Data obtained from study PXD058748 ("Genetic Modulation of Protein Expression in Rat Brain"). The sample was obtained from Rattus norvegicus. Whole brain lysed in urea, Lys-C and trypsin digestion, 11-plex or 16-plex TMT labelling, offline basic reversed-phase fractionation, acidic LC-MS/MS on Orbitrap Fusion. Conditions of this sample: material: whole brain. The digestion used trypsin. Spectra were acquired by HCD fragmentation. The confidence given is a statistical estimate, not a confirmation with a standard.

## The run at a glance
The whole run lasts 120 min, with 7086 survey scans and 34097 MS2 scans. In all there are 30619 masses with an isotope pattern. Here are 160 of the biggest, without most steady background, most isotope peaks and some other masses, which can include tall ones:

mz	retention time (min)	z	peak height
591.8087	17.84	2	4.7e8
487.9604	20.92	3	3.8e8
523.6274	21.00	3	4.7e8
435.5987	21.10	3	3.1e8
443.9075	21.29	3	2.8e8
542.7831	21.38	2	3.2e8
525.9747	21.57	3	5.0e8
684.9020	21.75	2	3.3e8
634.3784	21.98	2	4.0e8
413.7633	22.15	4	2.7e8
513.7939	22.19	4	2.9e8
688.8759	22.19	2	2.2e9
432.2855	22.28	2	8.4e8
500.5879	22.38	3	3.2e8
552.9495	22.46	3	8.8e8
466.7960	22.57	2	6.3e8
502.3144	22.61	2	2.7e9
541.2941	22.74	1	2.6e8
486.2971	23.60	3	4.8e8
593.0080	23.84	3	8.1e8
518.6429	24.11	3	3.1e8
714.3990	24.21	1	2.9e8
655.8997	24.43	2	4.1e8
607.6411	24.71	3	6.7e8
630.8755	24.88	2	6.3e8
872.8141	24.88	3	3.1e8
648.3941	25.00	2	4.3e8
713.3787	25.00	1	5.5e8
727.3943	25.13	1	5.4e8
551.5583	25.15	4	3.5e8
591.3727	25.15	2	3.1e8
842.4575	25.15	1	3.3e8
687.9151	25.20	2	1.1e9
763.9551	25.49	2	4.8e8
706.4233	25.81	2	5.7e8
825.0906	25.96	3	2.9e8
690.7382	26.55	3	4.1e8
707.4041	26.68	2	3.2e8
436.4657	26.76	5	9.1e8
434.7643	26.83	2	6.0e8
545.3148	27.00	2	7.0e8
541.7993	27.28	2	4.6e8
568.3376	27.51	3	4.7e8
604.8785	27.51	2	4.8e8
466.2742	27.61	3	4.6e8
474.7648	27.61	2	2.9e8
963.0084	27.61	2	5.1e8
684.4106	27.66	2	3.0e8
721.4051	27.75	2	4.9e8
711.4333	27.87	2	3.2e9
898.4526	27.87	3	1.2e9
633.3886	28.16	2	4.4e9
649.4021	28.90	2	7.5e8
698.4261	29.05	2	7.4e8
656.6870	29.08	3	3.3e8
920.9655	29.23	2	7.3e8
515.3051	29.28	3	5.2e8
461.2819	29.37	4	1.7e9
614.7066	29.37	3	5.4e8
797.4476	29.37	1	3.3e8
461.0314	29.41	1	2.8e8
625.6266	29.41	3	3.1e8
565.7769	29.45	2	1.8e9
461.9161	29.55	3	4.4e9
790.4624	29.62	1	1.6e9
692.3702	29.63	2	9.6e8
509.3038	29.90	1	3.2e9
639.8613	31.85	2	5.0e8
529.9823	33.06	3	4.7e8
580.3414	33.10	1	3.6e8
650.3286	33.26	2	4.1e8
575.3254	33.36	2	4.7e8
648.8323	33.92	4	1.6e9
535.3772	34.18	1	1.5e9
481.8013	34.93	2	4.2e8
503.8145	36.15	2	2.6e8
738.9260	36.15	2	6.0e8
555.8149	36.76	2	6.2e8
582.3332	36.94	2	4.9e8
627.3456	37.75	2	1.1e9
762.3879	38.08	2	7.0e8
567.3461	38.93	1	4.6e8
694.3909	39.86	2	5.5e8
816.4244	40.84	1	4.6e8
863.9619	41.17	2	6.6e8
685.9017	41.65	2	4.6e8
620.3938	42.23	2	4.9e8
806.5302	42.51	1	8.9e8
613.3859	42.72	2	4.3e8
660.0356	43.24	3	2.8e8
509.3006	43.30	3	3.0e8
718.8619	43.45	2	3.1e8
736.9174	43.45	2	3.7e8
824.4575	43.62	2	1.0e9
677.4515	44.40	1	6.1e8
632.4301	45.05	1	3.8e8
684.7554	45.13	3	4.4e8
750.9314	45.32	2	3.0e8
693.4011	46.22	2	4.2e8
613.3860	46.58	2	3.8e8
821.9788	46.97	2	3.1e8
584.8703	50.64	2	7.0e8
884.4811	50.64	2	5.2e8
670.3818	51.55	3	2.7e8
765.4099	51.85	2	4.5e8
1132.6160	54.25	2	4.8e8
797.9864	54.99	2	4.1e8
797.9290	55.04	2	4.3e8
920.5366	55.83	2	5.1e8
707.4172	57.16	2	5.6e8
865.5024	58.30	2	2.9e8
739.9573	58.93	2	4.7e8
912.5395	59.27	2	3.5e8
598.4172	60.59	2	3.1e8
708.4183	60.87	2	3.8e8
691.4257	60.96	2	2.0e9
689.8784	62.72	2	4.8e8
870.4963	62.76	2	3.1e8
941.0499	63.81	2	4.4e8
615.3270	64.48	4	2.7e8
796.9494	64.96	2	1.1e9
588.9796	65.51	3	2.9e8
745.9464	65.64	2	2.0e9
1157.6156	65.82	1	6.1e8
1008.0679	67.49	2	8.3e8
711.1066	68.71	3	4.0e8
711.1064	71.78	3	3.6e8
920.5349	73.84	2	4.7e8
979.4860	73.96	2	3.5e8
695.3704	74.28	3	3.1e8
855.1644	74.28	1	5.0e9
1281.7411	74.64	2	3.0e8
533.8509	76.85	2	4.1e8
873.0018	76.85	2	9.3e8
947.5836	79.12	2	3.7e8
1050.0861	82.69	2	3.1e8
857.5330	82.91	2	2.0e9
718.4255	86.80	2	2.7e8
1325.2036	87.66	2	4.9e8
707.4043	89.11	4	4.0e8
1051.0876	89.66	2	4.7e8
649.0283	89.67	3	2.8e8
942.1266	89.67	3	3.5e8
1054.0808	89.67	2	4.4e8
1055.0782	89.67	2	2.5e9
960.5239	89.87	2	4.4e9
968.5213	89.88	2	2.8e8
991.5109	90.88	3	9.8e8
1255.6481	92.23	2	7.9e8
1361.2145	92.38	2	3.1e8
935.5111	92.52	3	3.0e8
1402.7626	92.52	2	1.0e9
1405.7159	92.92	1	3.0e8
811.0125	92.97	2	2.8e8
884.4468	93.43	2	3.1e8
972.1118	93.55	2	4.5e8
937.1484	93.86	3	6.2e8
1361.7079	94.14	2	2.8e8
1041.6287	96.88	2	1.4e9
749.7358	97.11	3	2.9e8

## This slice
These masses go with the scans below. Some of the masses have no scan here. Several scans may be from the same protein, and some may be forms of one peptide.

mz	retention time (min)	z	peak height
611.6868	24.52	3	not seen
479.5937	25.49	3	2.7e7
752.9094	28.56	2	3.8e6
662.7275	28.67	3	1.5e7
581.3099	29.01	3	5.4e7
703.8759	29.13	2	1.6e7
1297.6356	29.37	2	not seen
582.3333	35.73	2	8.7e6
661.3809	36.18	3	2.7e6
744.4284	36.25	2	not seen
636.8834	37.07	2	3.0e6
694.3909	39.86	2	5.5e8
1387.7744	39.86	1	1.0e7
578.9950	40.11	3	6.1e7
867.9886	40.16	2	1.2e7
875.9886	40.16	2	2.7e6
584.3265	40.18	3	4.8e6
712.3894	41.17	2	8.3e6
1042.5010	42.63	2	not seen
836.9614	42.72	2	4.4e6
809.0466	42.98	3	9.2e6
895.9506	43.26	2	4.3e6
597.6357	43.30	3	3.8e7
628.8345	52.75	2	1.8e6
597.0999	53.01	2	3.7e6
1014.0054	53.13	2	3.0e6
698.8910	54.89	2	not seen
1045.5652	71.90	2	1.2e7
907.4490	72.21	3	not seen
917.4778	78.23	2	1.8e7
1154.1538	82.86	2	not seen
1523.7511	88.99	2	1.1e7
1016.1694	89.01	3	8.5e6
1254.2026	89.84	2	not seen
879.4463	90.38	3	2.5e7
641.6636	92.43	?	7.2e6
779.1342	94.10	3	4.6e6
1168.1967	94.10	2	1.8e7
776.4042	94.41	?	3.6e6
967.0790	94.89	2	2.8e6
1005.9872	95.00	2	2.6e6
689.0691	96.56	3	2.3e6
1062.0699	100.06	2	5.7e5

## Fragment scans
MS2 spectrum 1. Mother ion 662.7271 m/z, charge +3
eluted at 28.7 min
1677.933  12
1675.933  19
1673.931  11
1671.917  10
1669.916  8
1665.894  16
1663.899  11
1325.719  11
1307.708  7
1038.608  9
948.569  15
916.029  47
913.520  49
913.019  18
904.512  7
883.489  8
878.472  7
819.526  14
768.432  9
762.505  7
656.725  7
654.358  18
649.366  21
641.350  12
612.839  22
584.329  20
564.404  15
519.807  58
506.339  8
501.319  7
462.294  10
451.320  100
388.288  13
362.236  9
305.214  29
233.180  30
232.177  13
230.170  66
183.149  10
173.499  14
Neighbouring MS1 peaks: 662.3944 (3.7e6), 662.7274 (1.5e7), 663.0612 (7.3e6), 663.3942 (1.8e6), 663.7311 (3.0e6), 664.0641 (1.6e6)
Assignment: (+304.21)-GK(+304.21)EDEGTPIK(+304.21)
Chance of being right: 99%
Source protein: Sodium channel protein type 2 subunit alpha (Scn2a, P04775)
Explained peaks:
mz,ion
451.320,y1
564.404,y2
762.505,y4
819.526,y5
948.569,y6
362.236,b1
462.294,b3++
1038.608,b4
519.807,b4++
584.329,b5++
612.839,b6++
1325.719,b7
768.432,b9++
1307.708,b7-H2O
654.358,b7-H2O++
656.725,precursor-H2O+++
305.214,whole tag

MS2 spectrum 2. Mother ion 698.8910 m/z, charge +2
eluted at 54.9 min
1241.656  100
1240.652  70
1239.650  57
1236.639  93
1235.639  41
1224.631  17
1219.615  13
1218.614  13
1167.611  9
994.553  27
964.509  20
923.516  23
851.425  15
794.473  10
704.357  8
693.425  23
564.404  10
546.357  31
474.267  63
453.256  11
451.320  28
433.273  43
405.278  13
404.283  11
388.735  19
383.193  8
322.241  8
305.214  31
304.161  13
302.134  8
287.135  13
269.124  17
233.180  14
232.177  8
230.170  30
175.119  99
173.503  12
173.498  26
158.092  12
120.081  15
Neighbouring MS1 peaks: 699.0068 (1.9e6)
Assignment: (+304.21)-QLFTEAVER
Chance of being right: 99%
Source protein: Transport and golgi organization 2 homolog (Tango2, A0A8I6G5G3)
Explained peaks:
mz,ion
175.119,y1
304.161,y2
474.267,y4
704.357,y6
851.425,y7
964.509,y8
433.273,b1
546.357,b2
693.425,b3
794.473,b4
923.516,b5
994.553,b6
158.092,y1-NH3
287.135,y2-NH3
405.278,a1
302.134,TEA internal
120.081,imm F
305.214,whole tag

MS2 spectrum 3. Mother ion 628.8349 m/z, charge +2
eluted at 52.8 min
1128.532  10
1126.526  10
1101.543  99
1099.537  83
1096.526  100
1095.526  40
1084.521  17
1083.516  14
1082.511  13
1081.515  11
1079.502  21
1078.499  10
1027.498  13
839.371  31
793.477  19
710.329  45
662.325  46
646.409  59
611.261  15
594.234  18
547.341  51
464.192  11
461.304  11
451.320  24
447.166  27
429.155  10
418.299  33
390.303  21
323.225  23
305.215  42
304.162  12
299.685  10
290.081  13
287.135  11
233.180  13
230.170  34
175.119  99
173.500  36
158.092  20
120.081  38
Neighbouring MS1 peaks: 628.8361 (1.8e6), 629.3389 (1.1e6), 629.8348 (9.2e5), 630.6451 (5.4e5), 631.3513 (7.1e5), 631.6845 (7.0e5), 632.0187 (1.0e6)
Assignment: (+304.21)-IEVFC(+57.02)ER
Chance of being right: 99%
Source protein: Peptidyl-prolyl cis-trans isomerase-like 3 (Ppil3, Q812D3)
Explained peaks:
mz,ion
175.119,y1
304.162,y2
464.192,y3
611.261,y4
710.329,y5
839.371,y6
418.299,b1
547.341,b2
646.409,b3
793.477,b4
158.092,y1-NH3
287.135,y2-NH3
447.166,y3-NH3
594.234,y4-NH3
390.303,a1
290.081,C(+57.02)E internal
120.081,imm F
305.215,whole tag

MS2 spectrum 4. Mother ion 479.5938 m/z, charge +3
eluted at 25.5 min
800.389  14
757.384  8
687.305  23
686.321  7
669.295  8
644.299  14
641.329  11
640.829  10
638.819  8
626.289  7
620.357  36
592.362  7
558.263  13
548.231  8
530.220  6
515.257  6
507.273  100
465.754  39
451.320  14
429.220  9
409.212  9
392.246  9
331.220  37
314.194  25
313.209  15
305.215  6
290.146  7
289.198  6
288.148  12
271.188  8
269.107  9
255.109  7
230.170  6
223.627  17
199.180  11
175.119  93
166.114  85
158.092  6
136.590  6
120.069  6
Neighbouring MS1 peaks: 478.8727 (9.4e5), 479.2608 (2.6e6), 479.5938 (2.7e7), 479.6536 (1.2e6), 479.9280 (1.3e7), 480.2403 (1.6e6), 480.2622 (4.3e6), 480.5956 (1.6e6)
Assignment: (+304.21)-SDLLEEDRR
Chance of being right: 99%
Source protein: RAB24, member RAS oncogene family (Rab24, A0A096MKB0)
Explained peaks:
mz,ion
175.119,y1
331.220,y2
166.114,y2++
223.627,y3++
288.148,y4++
409.212,y6++
465.754,y7++
392.246,b1
507.273,b2
620.357,b3
158.092,y1-NH3
313.209,y2-H2O
314.194,y2-NH3
429.220,y3-NH3
558.263,y4-NH3
686.321,y5-H2O
687.305,y5-NH3
800.389,y6-NH3
592.362,a3
530.220,EEDR internal
305.215,whole tag

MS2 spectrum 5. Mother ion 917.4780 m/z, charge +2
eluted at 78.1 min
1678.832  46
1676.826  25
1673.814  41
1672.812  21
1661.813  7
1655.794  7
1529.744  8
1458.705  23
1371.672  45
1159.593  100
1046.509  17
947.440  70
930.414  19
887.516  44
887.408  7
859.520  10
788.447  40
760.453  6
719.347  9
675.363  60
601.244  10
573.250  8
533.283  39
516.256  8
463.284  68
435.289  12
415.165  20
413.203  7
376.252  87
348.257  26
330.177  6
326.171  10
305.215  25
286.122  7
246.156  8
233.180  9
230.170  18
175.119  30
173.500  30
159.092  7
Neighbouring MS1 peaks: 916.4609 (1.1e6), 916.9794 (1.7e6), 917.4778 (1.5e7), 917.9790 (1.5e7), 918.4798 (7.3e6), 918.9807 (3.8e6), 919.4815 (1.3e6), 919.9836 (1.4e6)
Assignment: (+304.21)-ASPDLVPMGEWTAR
Chance of being right: 99%
Source protein: AP-2 complex subunit alpha (Ap2a1, A0A8I6A4J2)
Explained peaks:
mz,ion
175.119,y1
246.156,y2
533.283,y4
719.347,y6
947.440,y8
1046.509,y9
1159.593,y10
1371.672,y12
1458.705,y13
376.252,b1
463.284,b2
675.363,b4
788.447,b5
887.516,b6
330.177,y3-NH3
516.256,y4-NH3
930.414,y8-NH3
348.257,a1
435.289,a2
760.453,a5
859.520,a6
286.122,PMG internal
326.171,PDL internal
413.203,SPDL internal
415.165,PMGE internal
601.244,PMGEW internal
159.092,imm W
305.215,whole tag

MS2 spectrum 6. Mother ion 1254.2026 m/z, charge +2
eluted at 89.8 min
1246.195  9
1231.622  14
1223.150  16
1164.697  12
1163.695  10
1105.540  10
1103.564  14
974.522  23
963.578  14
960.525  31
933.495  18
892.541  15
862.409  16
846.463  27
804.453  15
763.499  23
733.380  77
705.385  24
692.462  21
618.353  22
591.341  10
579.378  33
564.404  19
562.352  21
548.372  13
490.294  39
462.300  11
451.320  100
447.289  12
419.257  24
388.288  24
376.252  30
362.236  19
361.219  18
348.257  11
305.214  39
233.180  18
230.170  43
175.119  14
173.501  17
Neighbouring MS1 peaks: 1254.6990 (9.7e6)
Assignment: (+304.21)-GQQDIQEQLSLAEALQK(+304.21)
Chance of being right: 99%
Source protein: Interferon-induced GTP-binding protein Mx2 (Mx2, P18589) (or a close relative)
Explained peaks:
mz,ion
451.320,y1
579.378,y2
692.462,y3
763.499,y4
892.541,y5
963.578,y6
1163.695,y8
362.236,b1
490.294,b2
618.353,b3
733.380,b4
846.463,b5
974.522,b6
1103.564,b7
1231.622,b8
562.352,y2-NH3
462.300,a2
705.385,a4
305.214,whole tag
1164.697,y8 13C

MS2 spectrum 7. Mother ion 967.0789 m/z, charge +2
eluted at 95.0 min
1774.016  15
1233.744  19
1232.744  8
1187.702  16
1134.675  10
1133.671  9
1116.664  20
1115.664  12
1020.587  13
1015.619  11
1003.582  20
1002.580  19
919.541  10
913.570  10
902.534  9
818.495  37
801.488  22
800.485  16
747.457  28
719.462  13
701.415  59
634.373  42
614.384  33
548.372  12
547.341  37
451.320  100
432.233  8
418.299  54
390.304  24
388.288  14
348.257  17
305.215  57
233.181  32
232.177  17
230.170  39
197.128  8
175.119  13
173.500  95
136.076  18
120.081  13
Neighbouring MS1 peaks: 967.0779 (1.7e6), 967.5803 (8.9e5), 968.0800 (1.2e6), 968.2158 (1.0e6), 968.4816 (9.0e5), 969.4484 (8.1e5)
Assignment: (+304.21)-LESIATTLVSYK(+304.21)
Chance of being right: 99%
Source protein: Ankyrin repeat and FYVE domain containing 1 (Ankfy1, A0A8I5Y6Q8)
Explained peaks:
mz,ion
451.320,y1
614.384,y2
701.415,y3
800.485,y4
913.570,y5
1115.664,y7
418.299,b1
547.341,b2
634.373,b3
747.457,b4
818.495,b5
919.541,b6
1020.587,b7
1133.671,b8
1232.744,b9
1002.580,b7-H2O
390.304,a1
719.462,a4
136.076,imm Y
305.215,whole tag
1003.582,b7-H2O 13C
1134.675,b8 13C

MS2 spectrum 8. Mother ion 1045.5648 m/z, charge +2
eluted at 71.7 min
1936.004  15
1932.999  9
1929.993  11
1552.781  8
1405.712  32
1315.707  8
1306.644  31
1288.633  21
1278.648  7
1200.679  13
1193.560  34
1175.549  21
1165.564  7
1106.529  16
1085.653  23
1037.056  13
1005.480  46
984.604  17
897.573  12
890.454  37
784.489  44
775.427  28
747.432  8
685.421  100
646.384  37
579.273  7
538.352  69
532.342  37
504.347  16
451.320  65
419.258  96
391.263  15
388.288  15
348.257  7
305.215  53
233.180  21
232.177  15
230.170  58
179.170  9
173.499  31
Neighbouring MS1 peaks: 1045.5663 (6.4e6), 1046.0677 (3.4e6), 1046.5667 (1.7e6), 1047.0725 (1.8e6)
Assignment: (+304.21)-NLNEDDTSLVFSK(+304.21)
Chance of being right: 99%
Source protein: Neurolysin, mitochondrial (Nln, P42676)
Explained peaks:
mz,ion
451.320,y1
538.352,y2
685.421,y3
784.489,y4
897.573,y5
984.604,y6
1085.653,y7
1200.679,y8
1315.707,y9
419.258,b1
532.342,b2
646.384,b3
775.427,b4
890.454,b5
1005.480,b6
1106.529,b7
1193.560,b8
1306.644,b9
1405.712,b10
1552.781,b11
1175.549,b8-H2O
1288.633,b9-H2O
391.263,a1
504.347,a2
747.432,a4
1165.564,a8
1278.648,a9
1037.056,precursor-NH3++
305.215,whole tag

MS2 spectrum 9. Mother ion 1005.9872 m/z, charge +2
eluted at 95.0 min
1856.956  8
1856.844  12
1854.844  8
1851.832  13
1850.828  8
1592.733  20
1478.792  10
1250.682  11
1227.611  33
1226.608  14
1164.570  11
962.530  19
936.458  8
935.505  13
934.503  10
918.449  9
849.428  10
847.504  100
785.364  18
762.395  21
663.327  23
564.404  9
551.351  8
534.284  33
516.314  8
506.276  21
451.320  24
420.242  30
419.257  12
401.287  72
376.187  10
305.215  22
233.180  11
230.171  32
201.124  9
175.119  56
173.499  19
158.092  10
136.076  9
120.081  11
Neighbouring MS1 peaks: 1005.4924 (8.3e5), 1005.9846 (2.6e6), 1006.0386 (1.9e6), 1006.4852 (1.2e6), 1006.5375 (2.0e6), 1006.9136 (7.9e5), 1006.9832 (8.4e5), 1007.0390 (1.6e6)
Assignment: (+304.21)-DYSDYESLVEMISR
Chance of being right: 90%
Source protein: Peptide chain release factor 1-like, mitochondrial (Mtrf1l, Q4V7E5)
Explained peaks:
mz,ion
175.119,y1
506.276,y4
934.503,y8
1226.608,y10
420.242,b1
785.364,b4
158.092,y1-NH3
136.076,imm Y
305.215,whole tag

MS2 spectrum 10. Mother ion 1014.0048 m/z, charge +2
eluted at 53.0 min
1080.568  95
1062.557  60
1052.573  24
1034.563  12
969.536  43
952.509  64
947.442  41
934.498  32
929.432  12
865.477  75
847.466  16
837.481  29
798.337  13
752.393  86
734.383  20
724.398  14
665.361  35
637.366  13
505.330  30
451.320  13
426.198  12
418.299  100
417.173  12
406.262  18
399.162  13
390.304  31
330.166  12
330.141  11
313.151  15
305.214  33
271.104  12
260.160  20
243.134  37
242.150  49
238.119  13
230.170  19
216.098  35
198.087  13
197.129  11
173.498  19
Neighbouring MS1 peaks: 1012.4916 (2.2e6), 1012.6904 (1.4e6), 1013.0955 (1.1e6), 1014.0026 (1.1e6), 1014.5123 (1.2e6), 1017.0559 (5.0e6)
Assignment: (+304.21)-ISC(+57.02)SLSQPSAGSSGGSQL
Chance of being right: 90%
Source protein: Syntaphilin (Snph, B5DF41)
Explained peaks:
mz,ion
260.160,y2
947.442,y11
418.299,b1
505.330,b2
665.361,b3
752.393,b4
865.477,b5
952.509,b6
1080.568,b7
242.150,y2-H2O
243.134,y2-NH3
330.166,y3-NH3
929.432,y11-H2O
734.383,b4-H2O
847.466,b5-H2O
934.498,b6-H2O
1062.557,b7-H2O
390.304,a1
637.366,a3
724.398,a4
837.481,a5
1052.573,a7
198.087,SQ-H2O internal
216.098,SQ internal
313.151,SQP internal
330.141,GGSQ internal
305.214,whole tag

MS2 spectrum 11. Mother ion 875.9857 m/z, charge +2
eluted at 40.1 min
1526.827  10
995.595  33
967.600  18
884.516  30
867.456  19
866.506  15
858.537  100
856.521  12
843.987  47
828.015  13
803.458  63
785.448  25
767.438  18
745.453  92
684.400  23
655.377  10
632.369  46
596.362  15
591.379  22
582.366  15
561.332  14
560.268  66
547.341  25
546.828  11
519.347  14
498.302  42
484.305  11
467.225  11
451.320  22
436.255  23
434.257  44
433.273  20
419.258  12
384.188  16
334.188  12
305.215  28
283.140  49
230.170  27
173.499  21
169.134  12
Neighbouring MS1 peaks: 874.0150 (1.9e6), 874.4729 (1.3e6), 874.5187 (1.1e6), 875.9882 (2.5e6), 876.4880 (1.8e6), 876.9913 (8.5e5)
Assignment: (+304.21)-EIHTVPDM(+15.99)GK(+304.21)
Chance of being right: 99%
Source protein: Serine/threonine-protein phosphatase 2A activator (Ptpa, F7FF51)
Explained peaks:
mz,ion
451.320,y1
655.377,y3
867.456,y5
434.257,b1
547.341,b2
684.400,b3
785.448,b4
884.516,b5
591.379,y3-CH4SO
803.458,y5-CH4SO
767.438,b4-H2O
866.506,b5-H2O
519.347,a2
856.521,a5
843.987,precursor-CH4SO++
305.215,whole tag

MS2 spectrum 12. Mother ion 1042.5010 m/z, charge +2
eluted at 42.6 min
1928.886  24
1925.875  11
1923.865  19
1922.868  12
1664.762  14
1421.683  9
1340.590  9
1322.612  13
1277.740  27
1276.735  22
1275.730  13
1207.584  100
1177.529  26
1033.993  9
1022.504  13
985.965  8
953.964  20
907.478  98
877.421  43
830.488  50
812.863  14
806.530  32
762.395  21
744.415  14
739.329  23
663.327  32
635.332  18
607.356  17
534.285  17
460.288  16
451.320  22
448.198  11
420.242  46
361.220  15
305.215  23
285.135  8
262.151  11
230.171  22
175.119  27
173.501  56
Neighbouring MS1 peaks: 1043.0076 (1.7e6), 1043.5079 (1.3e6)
Assignment: (+304.21)-DNEVDGQDYHFVVSR
Chance of being right: 99%
Source protein: Disks large homolog 3 (Dlg3, Q62936)
Explained peaks:
mz,ion
175.119,y1
262.151,y2
361.220,y3
460.288,y4
607.356,y5
744.415,y6
907.478,y7
1022.504,y8
1207.584,y10
1322.612,y11
1421.683,y12
1664.762,y14
420.242,b1
534.285,b2
663.327,b3
762.395,b4
877.421,b5
1177.529,b8
1340.590,b9
739.329,b10++
812.863,b11++
635.332,a3
1033.993,precursor-NH3++
285.135,HF internal
448.198,YHF internal
305.215,whole tag

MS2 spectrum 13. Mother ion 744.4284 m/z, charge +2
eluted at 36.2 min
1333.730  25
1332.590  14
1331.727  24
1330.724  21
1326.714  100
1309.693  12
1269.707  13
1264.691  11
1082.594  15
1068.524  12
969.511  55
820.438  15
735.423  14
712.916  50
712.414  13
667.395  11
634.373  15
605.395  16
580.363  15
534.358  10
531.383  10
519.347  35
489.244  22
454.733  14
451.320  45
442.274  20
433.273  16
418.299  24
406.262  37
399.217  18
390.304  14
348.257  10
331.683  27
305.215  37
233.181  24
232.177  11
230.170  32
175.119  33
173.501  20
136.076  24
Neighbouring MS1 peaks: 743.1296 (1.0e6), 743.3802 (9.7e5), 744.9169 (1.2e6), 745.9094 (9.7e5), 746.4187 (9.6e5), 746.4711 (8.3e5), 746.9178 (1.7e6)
Assignment: (+304.21)-TLPTSGPQNLR
Chance of being right: 90%
Source protein: Collagen alpha-1(XIV) chain (Col14a1, A6HRH1)
Explained peaks:
mz,ion
175.119,y1
969.511,y9
1082.594,y10
406.262,b1
519.347,b2
735.423,precursor-H2O++
305.215,whole tag

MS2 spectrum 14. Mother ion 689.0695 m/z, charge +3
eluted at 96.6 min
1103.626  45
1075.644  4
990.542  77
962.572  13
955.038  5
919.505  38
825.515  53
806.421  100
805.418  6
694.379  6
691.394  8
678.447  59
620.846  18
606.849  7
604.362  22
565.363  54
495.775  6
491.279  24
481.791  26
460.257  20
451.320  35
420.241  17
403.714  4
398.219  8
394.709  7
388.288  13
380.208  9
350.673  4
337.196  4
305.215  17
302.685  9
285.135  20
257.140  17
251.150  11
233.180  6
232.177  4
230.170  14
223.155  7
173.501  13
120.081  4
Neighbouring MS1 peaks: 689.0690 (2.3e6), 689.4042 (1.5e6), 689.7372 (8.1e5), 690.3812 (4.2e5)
Assignment: (+304.21)-DALSDLALHFLNK(+304.21)
Chance of being right: 99%
Source protein: T-complex protein 1 subunit delta (Cct4, Q7TPB1)
Explained peaks:
mz,ion
451.320,y1
565.363,y2
678.447,y3
825.515,y4
962.572,y5
481.791,y5++
420.241,b1
491.279,b2
604.362,b3
691.394,b4
806.421,b5
919.505,b6
990.542,b7
1103.626,b8
620.846,b9++
694.379,b10++
223.155,LH-CO internal
251.150,LH internal
257.140,HF-CO internal
285.135,HF internal
398.219,LHF internal
120.081,imm F
305.215,whole tag

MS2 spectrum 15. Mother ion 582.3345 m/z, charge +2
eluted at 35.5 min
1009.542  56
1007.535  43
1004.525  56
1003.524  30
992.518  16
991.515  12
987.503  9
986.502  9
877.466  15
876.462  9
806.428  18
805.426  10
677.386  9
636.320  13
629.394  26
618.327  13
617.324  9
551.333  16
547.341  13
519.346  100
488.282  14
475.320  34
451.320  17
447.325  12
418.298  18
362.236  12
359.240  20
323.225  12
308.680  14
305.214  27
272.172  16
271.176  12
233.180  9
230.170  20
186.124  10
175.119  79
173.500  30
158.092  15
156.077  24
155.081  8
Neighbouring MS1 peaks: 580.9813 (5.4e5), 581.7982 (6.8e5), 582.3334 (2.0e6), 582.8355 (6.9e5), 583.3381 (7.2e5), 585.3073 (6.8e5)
Assignment: (+304.21)-LEEEALR
Chance of being right: 99%
Source protein: Coiled-coil domain containing 12 (Predicted), isoform CRA_b (Ccdc12_predicted, A6I3G2)
Explained peaks:
mz,ion
175.119,y1
359.240,y3
488.282,y4
617.324,y5
418.298,b1
547.341,b2
805.426,b4
876.462,b5
158.092,y1-NH3
271.176,y2-NH3
519.346,a2
305.214,whole tag

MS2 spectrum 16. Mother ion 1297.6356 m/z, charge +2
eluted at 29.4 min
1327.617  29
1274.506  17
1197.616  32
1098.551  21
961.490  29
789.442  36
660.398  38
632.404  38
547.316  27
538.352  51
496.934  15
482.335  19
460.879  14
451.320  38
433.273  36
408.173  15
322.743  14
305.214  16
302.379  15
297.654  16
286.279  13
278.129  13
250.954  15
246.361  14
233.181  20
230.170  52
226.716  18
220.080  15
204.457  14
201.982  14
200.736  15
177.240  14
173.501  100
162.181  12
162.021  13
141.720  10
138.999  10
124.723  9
Assignment: (+304.21)-QNLEGDHNDAPMETEASK(+304.21)
Chance of being right: 99%
Source protein: Heat shock 70 kDa protein 4L (Hspa4l, F7F2F3)
Explained peaks:
mz,ion
451.320,y1
538.352,y2
433.273,b1
547.316,b2
660.398,b3
789.442,b4
961.490,b6
1098.551,b7
1327.617,b9
632.404,a3
305.214,whole tag

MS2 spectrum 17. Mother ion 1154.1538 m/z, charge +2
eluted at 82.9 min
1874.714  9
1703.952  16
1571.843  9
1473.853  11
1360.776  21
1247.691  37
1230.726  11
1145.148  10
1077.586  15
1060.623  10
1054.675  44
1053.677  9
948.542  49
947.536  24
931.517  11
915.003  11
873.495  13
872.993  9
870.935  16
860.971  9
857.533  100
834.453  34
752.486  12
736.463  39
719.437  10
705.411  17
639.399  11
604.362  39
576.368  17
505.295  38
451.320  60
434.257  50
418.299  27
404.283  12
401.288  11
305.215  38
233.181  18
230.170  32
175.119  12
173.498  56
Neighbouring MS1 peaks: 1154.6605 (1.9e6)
Assignment: (+304.21)-EAVTEILGIEPDREK(+304.21)
Chance of being right: 99%
Source protein: Translin (Tsn, E9PT79)
Explained peaks:
mz,ion
451.320,y1
736.463,y3
948.542,y5
1077.586,y6
1247.691,y8
1360.776,y9
1473.853,y10
1703.952,y12
434.257,b1
505.295,b2
604.362,b3
705.411,b4
834.453,b5
947.536,b6
1060.623,b7
1230.726,b9
1571.843,b12
719.437,y3-NH3
931.517,y5-NH3
576.368,a3
1145.148,precursor-H2O++
305.215,whole tag

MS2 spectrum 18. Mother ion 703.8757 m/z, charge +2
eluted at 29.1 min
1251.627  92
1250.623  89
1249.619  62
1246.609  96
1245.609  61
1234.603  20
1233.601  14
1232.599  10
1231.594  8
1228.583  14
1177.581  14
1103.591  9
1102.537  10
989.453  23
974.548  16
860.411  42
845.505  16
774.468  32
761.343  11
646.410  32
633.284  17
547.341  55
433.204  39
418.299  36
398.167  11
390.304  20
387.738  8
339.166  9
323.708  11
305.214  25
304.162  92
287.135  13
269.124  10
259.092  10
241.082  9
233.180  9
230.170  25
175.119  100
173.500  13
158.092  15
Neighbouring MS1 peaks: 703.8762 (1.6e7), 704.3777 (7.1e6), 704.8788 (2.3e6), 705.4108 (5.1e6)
Assignment: (+304.21)-LEVQAEEER
Chance of being right: 99%
Source protein: Pinin (Pnn, D3ZAY8)
Explained peaks:
mz,ion
175.119,y1
304.162,y2
433.204,y3
633.284,y5
761.343,y6
860.411,y7
989.453,y8
418.299,b1
547.341,b2
646.410,b3
774.468,b4
845.505,b5
974.548,b6
1103.591,b7
158.092,y1-NH3
287.135,y2-NH3
390.304,a1
241.082,EE-H2O internal
259.092,EE internal
305.214,whole tag

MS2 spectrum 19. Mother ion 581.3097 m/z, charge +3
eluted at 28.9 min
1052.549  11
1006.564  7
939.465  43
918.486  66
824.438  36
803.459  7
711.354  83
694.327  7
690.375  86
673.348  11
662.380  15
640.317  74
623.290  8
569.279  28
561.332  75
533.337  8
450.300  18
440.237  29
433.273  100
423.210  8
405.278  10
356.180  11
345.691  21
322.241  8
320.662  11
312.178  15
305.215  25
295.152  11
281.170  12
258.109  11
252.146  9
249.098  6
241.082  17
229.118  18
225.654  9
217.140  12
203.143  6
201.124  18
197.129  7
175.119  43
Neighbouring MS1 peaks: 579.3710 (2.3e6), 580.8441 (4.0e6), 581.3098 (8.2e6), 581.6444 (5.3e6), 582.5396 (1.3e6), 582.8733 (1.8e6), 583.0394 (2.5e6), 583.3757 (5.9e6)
Assignment: (+304.21)-QQELDLAAEQHR
Chance of being right: 99%
Source protein: Triple functional domain protein (Trio, F1M0Z1)
Explained peaks:
mz,ion
175.119,y1
312.178,y2
440.237,y3
569.279,y4
640.317,y5
320.662,y5++
711.354,y6
356.180,y6++
824.438,y7
939.465,y8
1052.549,y9
433.273,b1
561.332,b2
690.375,b3
803.459,b4
918.486,b5
295.152,y2-NH3
423.210,y3-NH3
623.290,y5-NH3
694.327,y6-NH3
673.348,b3-NH3
405.278,a1
533.337,a2
662.380,a3
201.124,LD-CO internal
229.118,LD internal
258.109,QE internal
305.215,whole tag

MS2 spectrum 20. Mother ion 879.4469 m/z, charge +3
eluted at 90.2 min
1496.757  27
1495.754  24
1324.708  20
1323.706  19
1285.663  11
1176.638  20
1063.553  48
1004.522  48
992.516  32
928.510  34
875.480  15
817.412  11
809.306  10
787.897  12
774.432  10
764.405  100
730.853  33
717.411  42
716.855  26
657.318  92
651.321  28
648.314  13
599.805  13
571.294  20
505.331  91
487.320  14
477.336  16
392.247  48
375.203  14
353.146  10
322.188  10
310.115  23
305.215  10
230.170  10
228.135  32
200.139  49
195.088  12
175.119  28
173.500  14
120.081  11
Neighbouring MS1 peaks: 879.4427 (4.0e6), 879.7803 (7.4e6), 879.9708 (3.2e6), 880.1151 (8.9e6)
Assignment: (+304.21)-SIPDGTEHGDFLALDLGGTNFR
Chance of being right: 99%
Source protein: Hexokinase-1 (Hk1, P05708)
Explained peaks:
mz,ion
175.119,y1
322.188,y2
651.321,y6
764.405,y7
992.516,y9
1063.553,y10
1176.638,y11
1323.706,y12
1495.754,y14
392.247,b1
505.331,b2
717.411,b4
774.432,b5
875.480,b6
1004.522,b7
571.294,b8++
599.805,b9++
657.318,b10++
730.853,b11++
487.320,b2-H2O
648.314,b10-H2O++
477.336,a2
195.088,HG internal
228.135,LGG internal
310.115,HGD internal
120.081,imm F
305.215,whole tag
1324.708,y12 13C
1496.757,y14 13C

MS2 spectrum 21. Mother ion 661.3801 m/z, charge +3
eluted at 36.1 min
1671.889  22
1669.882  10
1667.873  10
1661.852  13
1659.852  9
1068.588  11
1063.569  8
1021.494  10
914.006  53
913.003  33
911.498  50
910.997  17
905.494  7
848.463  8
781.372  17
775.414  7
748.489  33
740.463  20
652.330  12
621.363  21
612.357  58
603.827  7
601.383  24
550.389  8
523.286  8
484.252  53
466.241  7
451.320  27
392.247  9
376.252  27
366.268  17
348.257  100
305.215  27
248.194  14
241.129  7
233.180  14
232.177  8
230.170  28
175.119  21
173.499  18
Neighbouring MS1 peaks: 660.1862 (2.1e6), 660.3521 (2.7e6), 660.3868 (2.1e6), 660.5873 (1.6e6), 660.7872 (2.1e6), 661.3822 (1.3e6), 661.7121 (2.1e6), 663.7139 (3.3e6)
Assignment: (+304.21)-SMEETRPVPTVK(+304.21)
Chance of being right: 99%
Source protein: Zinc finger ZZ-type and EF-hand domain containing 1 (Zzef1, D3ZG78)
Explained peaks:
mz,ion
451.320,y1
550.389,y2
748.489,y4
601.383,y8++
392.247,b1
523.286,b2
652.330,b3
781.372,b4
1021.494,b6-NH3
305.215,whole tag

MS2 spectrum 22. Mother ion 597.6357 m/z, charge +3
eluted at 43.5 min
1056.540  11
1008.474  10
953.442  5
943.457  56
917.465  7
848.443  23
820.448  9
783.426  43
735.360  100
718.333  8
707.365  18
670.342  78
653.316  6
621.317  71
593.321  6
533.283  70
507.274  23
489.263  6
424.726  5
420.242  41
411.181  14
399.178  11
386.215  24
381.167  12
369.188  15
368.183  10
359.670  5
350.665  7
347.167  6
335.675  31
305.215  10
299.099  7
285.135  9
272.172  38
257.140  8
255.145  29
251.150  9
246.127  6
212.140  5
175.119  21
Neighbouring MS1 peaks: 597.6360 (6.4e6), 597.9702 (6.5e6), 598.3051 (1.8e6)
Assignment: (+304.21)-DSNNLC(+57.02)LHFNPR
Chance of being right: 99%
Source protein: Galectin-1 (Lgals1, P11762)
Explained peaks:
mz,ion
175.119,y1
272.172,y2
386.215,y3
533.283,y4
670.342,y5
335.675,y5++
783.426,y6
943.457,y7
1056.540,y8
420.242,b1
507.274,b2
621.317,b3
735.360,b4
848.443,b5
1008.474,b6
255.145,y2-NH3
369.188,y3-NH3
653.316,y5-NH3
489.263,b2-H2O
718.333,b4-NH3
593.321,a3
707.365,a4
820.448,a5
251.150,LH internal
257.140,HF-CO internal
285.135,HF internal
399.178,HFN internal
411.181,C(+57.02)LH internal
305.215,whole tag

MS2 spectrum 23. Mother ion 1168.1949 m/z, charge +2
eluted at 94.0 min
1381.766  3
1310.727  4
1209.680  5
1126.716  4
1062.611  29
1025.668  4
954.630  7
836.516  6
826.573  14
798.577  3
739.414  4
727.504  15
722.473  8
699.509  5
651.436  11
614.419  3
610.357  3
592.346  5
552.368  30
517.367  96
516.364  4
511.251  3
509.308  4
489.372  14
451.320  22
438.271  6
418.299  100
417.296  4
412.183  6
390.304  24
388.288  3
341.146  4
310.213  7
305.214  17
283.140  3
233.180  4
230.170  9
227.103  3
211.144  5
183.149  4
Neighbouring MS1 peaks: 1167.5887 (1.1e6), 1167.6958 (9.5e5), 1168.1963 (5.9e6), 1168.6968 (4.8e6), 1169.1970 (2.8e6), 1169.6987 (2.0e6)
Assignment: (+304.21)-LVPLVQATFPENAVTK(+304.21)
Chance of being right: 99%
Source protein: Ankyrin 1 (Ank1, A0A8I5ZJ94)
Explained peaks:
mz,ion
451.320,y1
552.368,y2
651.436,y3
722.473,y4
836.516,y5
1062.611,y7
1209.680,y8
1310.727,y9
1381.766,y10
418.299,b1
517.367,b2
614.419,b3
727.504,b4
826.573,b5
954.630,b6
1025.668,b7
1126.716,b8
390.304,a1
489.372,a2
699.509,a4
798.577,a5
183.149,PL-CO internal
211.144,PL internal
227.103,PE internal
310.213,VPL internal
341.146,PEN internal
412.183,PENA internal
438.271,PLVQ internal
509.308,PLVQA internal
511.251,PENAV internal
610.357,PLVQAT internal
305.214,whole tag

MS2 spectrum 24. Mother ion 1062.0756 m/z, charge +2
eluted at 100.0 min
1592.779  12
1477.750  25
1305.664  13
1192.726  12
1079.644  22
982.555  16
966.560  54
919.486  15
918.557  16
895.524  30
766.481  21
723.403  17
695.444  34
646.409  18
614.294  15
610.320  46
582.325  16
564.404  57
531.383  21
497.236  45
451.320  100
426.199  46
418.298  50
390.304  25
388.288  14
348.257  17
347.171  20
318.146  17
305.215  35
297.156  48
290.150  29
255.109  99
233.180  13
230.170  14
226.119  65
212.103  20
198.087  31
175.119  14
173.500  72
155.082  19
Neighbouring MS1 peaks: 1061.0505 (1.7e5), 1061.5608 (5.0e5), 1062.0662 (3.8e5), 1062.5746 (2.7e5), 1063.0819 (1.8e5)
Assignment: (+304.21)-IIDTAGLSEAVGLLMC(+57.02)R
Chance of being right: 90%
Source protein: E3 ubiquitin-protein ligase TRIM32 (Trim32, Q66H79)
Explained peaks:
mz,ion
175.119,y1
919.486,y8
1305.664,y12
1477.750,y14
1592.779,y15
418.298,b1
531.383,b2
646.409,b3
390.304,a1
305.215,whole tag

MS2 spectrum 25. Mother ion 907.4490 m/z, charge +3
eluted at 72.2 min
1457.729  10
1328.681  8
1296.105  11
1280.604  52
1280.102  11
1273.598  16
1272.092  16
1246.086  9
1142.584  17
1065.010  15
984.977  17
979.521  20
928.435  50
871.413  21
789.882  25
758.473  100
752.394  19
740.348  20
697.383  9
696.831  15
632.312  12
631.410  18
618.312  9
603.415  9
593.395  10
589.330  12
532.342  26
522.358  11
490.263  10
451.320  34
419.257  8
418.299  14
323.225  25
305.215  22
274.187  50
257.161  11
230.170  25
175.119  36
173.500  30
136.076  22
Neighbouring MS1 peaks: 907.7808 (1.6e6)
Assignment: (+304.21)-SAEREEQEESVYNLYVSEVR
Chance of being right: 99%
Source protein: Dystonin (Dst, A0A8I5ZQD4)
Explained peaks:
mz,ion
175.119,y1
274.187,y2
490.263,y4
589.330,y5
752.394,y6
979.521,y8
1142.584,y9
1328.681,y11
1457.729,y12
1065.010,y17++
632.312,b8++
696.831,b9++
740.348,b10++
789.882,b11++
871.413,b12++
928.435,b13++
984.977,b14++
257.161,y2-NH3
136.076,imm Y
305.215,whole tag

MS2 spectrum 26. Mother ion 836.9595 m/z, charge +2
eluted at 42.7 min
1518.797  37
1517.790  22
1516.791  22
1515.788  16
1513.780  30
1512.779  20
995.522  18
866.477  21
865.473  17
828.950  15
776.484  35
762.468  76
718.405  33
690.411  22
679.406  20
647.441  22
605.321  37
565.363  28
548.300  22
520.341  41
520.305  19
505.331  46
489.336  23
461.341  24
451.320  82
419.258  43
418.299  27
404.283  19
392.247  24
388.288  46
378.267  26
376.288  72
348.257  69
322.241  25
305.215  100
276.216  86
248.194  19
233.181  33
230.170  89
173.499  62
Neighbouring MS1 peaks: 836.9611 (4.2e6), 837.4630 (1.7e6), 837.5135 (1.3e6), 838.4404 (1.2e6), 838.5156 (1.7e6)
Assignment: (+304.21)-NEGLFENNK(+304.21)
Chance of being right: 99%
Source protein: MORN repeat-containing protein 4 (Morn4, Q5BJS9)
Explained peaks:
mz,ion
451.320,y1
565.363,y2
679.406,y3
419.258,b1
548.300,b2
605.321,b3
718.405,b4
865.473,b5
520.305,a2
690.411,a4
305.215,whole tag

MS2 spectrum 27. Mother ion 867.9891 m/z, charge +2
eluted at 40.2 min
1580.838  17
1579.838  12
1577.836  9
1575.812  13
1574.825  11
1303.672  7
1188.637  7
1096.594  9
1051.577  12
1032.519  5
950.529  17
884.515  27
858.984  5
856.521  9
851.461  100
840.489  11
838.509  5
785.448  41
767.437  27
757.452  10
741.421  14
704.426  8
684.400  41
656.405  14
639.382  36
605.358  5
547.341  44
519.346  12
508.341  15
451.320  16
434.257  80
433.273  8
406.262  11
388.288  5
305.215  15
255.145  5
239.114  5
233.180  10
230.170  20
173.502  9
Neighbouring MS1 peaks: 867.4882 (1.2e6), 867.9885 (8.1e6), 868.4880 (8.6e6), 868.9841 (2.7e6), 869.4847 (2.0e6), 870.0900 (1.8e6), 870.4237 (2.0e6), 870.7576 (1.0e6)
Against scan 11, this peptide measures about 15.99 Da lighter. The peaks in common include scan 11's b1, b2, b3, b4, b5 and y1. Moved by the same mass: that scan's y3 to 639.382, y5 to 851.461.
Assignment: (+304.21)-EIHTVPDMGK(+304.21)
Chance of being right: 99%
Source protein: Serine/threonine-protein phosphatase 2A activator (Ptpa, F7FF51)
Explained peaks:
mz,ion
451.320,y1
508.341,y2
639.382,y3
851.461,y5
950.529,y6
1051.577,y7
1188.637,y8
434.257,b1
547.341,b2
684.400,b3
785.448,b4
884.515,b5
1096.594,b7
767.437,b4-H2O
406.262,a1
519.346,a2
656.405,a3
757.452,a4
856.521,a5
858.984,precursor-H2O++
239.114,HT internal
305.215,whole tag

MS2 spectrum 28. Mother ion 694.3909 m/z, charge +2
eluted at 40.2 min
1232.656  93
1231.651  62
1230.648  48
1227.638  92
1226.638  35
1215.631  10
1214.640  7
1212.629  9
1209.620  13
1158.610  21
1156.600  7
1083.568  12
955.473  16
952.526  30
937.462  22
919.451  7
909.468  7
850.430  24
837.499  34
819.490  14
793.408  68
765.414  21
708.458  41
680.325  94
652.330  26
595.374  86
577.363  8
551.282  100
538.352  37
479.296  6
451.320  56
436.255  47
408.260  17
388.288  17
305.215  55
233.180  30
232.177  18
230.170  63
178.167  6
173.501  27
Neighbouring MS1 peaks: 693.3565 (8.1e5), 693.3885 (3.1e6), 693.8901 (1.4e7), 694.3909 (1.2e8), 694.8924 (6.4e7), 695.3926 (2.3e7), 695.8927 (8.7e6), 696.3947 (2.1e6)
Assignment: (+304.21)-MDELGSK(+304.21)
Chance of being right: 99%
Source protein: Claudin-11 (Cldn11, Q99P82)
Explained peaks:
mz,ion
451.320,y1
538.352,y2
595.374,y3
708.458,y4
837.499,y5
952.526,y6
436.255,b1
551.282,b2
680.325,b3
793.408,b4
850.430,b5
937.462,b6
577.363,y3-H2O
819.490,y5-H2O
919.451,b6-H2O
408.260,a1
652.330,a3
765.414,a4
909.468,a6
305.215,whole tag

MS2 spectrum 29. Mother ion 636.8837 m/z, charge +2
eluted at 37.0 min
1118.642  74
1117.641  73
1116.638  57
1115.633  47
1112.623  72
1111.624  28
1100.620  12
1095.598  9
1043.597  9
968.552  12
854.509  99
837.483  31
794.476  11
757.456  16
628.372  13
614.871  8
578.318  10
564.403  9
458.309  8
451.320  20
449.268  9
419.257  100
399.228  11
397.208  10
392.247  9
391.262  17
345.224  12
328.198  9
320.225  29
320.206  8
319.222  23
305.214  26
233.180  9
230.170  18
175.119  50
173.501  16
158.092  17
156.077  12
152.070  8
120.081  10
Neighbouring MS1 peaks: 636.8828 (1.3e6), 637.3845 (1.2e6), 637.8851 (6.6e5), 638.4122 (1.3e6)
Assignment: (+304.21)-NPPTTIGLR
Chance of being right: 99%
Source protein: Telomeric repeat-binding factor (Terf2, D3ZJF7)
Explained peaks:
mz,ion
175.119,y1
345.224,y3
458.309,y4
757.456,y7
854.509,y8
419.257,b1
158.092,y1-NH3
328.198,y3-NH3
837.483,y8-NH3
391.262,a1
628.372,precursor-NH3++
397.208,PPTT internal
305.214,whole tag

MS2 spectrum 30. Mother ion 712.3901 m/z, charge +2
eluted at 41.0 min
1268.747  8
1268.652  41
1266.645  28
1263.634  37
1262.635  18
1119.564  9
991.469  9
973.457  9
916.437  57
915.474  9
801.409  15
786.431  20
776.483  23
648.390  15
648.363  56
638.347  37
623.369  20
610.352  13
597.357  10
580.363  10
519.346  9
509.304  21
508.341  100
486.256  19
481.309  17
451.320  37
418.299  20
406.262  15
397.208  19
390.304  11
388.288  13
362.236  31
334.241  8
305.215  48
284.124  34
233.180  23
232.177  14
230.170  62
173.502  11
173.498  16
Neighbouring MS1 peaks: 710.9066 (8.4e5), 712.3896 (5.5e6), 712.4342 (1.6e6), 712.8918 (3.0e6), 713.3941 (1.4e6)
Assignment: (+304.21)-GFEYDGK(+304.21)
Chance of being right: 99%
Source protein: Neurolysin, mitochondrial (Nln, P42676)
Explained peaks:
mz,ion
451.320,y1
508.341,y2
623.369,y3
786.431,y4
915.474,y5
362.236,b1
509.304,b2
638.347,b3
801.409,b4
916.437,b5
973.457,b6
334.241,a1
481.309,a2
610.352,a3
305.215,whole tag

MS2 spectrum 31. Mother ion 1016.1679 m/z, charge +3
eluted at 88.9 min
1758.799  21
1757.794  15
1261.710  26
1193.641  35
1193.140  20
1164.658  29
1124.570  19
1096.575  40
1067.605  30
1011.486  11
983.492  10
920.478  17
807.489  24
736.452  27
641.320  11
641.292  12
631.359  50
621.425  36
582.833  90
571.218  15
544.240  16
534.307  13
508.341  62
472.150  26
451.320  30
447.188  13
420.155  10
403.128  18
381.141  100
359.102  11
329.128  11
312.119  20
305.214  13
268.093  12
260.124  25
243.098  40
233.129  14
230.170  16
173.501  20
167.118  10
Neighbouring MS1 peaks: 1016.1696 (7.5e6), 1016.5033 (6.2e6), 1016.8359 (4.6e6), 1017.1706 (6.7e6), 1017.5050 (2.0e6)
Assignment: (+42.01)-AEC(+57.02)C(+57.02)VPVC(+57.02)QRPIC(+57.02)IPPPYADLGK(+304.21)
Chance of being right: 99%
Source protein: Non-selective voltage-gated ion channel VDAC2 (Vdac2, P81155)
Explained peaks:
mz,ion
451.320,y1
508.341,y2
621.425,y3
736.452,y4
807.489,y5
1067.605,y7
534.307,y7++
1164.658,y8
582.833,y8++
1261.710,y9
631.359,y9++
1193.140,y18++
243.098,b2
403.128,b3
447.188,PYAD internal
544.240,PPYAD internal
641.292,PPPYAD internal
641.320,PVC(+57.02)QR internal
305.214,whole tag
1193.641,y18++ 13C

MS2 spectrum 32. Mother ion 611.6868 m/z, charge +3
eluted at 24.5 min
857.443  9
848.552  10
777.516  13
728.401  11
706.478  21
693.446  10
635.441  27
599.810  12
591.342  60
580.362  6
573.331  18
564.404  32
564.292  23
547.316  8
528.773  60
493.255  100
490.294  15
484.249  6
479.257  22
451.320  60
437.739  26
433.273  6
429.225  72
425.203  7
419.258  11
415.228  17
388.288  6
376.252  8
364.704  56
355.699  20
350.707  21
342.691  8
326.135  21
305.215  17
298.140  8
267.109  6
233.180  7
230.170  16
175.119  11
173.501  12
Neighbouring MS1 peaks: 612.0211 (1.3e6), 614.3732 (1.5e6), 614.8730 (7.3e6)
Assignment: (+304.21)-NATHEQAAAALK(+304.21)
Chance of being right: 99%
Source protein: Disks large homolog 3 (Dlg3, Q62936)
Explained peaks:
mz,ion
451.320,y1
564.404,y2
635.441,y3
706.478,y4
777.516,y5
848.552,y6
419.258,b1
490.294,b2
591.342,b3
728.401,b4
364.704,b4++
857.443,b5
429.225,b5++
493.255,b6++
528.773,b7++
564.292,b8++
599.810,b9++
573.331,b3-H2O
355.699,b4-H2O++
484.249,b6-H2O++
267.109,HE internal
305.215,whole tag

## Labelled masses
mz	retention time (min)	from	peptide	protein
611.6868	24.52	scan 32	(+304.21)-NATHEQAAAALK(+304.21)	Dlg3
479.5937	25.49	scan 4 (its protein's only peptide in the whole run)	(+304.21)-SDLLEEDRR	Rab24 (rests on one peptide)
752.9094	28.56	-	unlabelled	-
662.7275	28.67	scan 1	(+304.21)-GK(+304.21)EDEGTPIK(+304.21)	Scn2a
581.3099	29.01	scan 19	(+304.21)-QQELDLAAEQHR	Trio
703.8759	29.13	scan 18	(+304.21)-LEVQAEEER	Pnn
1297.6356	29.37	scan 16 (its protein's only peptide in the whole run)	(+304.21)-QNLEGDHNDAPMETEASK(+304.21)	Hspa4l (rests on one peptide)
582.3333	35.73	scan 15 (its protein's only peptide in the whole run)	(+304.21)-LEEEALR	Coiled-coil domain containing 12 (Predicted), isoform CRA_b (A6I3G2) (rests on one peptide)
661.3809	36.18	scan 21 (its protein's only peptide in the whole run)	(+304.21)-SMEETRPVPTVK(+304.21)	Zzef1 (rests on one peptide)
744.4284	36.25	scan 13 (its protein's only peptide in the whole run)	(+304.21)-TLPTSGPQNLR	Col14a1 (rests on one peptide)
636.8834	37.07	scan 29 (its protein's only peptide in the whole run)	(+304.21)-NPPTTIGLR	Terf2 (rests on one peptide)
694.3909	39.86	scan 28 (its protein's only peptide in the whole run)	(+304.21)-MDELGSK(+304.21)	Cldn11 (rests on one peptide)
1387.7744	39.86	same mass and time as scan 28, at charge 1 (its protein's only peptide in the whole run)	(+304.21)-MDELGSK(+304.21)	Cldn11 (rests on one peptide)
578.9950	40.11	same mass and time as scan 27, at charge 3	(+304.21)-EIHTVPDMGK(+304.21)	Ptpa
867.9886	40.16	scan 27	(+304.21)-EIHTVPDMGK(+304.21)	Ptpa
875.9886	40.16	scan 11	(+304.21)-EIHTVPDM(+15.99)GK(+304.21)	Ptpa
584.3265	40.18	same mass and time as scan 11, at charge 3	(+304.21)-EIHTVPDM(+15.99)GK(+304.21)	Ptpa
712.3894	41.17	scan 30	(+304.21)-GFEYDGK(+304.21)	Nln
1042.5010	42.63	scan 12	(+304.21)-DNEVDGQDYHFVVSR	Dlg3
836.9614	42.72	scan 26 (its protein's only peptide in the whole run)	(+304.21)-NEGLFENNK(+304.21)	Morn4 (rests on one peptide)
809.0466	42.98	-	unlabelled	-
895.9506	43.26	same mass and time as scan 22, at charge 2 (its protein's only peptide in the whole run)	(+304.21)-DSNNLC(+57.02)LHFNPR	Lgals1 (rests on one peptide)
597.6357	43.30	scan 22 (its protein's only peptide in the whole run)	(+304.21)-DSNNLC(+57.02)LHFNPR	Lgals1 (rests on one peptide)
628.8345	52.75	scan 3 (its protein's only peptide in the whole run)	(+304.21)-IEVFC(+57.02)ER	Ppil3 (rests on one peptide)
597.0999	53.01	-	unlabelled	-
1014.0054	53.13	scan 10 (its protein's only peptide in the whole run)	(+304.21)-ISC(+57.02)SLSQPSAGSSGGSQL	Snph (rests on one peptide)
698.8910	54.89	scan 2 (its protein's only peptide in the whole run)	(+304.21)-QLFTEAVER	Tango2 (rests on one peptide)
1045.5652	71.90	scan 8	(+304.21)-NLNEDDTSLVFSK(+304.21)	Nln
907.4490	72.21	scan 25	(+304.21)-SAEREEQEESVYNLYVSEVR	Dst
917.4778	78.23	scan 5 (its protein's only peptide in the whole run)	(+304.21)-ASPDLVPMGEWTAR	Ap2a1 (rests on one peptide)
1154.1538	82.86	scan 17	(+304.21)-EAVTEILGIEPDREK(+304.21)	Tsn
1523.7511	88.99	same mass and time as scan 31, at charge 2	(+42.01)-AEC(+57.02)C(+57.02)VPVC(+57.02)QRPIC(+57.02)IPPPYADLGK(+304.21)	Vdac2
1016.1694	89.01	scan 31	(+42.01)-AEC(+57.02)C(+57.02)VPVC(+57.02)QRPIC(+57.02)IPPPYADLGK(+304.21)	Vdac2
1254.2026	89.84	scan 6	(+304.21)-GQQDIQEQLSLAEALQK(+304.21)	Mx2 (or a close relative)
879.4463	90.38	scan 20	(+304.21)-SIPDGTEHGDFLALDLGGTNFR	Hk1
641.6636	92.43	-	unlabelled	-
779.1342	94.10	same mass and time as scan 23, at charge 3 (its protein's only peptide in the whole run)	(+304.21)-LVPLVQATFPENAVTK(+304.21)	Ank1 (rests on one peptide)
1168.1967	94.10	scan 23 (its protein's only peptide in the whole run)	(+304.21)-LVPLVQATFPENAVTK(+304.21)	Ank1 (rests on one peptide)
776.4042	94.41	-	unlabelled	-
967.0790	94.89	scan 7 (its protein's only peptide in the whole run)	(+304.21)-LESIATTLVSYK(+304.21)	Ankfy1 (rests on one peptide)
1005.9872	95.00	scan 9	(+304.21)-DYSDYESLVEMISR	Mtrf1l
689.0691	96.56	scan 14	(+304.21)-DALSDLALHFLNK(+304.21)	Cct4
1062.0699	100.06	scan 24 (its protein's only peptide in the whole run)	(+304.21)-IIDTAGLSEAVGLLMC(+57.02)R	Trim32 (rests on one peptide)

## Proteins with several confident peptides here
- Scans 8 and 30: 2 peptides of Neurolysin, mitochondrial (Nln, P42676). These scans cover residues 205-217 and 349-355 of its 704 residues.
- Scans 12 and 32: 2 peptides of Disks large homolog 3 (Dlg3, Q62936). These scans cover residues 460-471 and 697-711 of its 849 residues.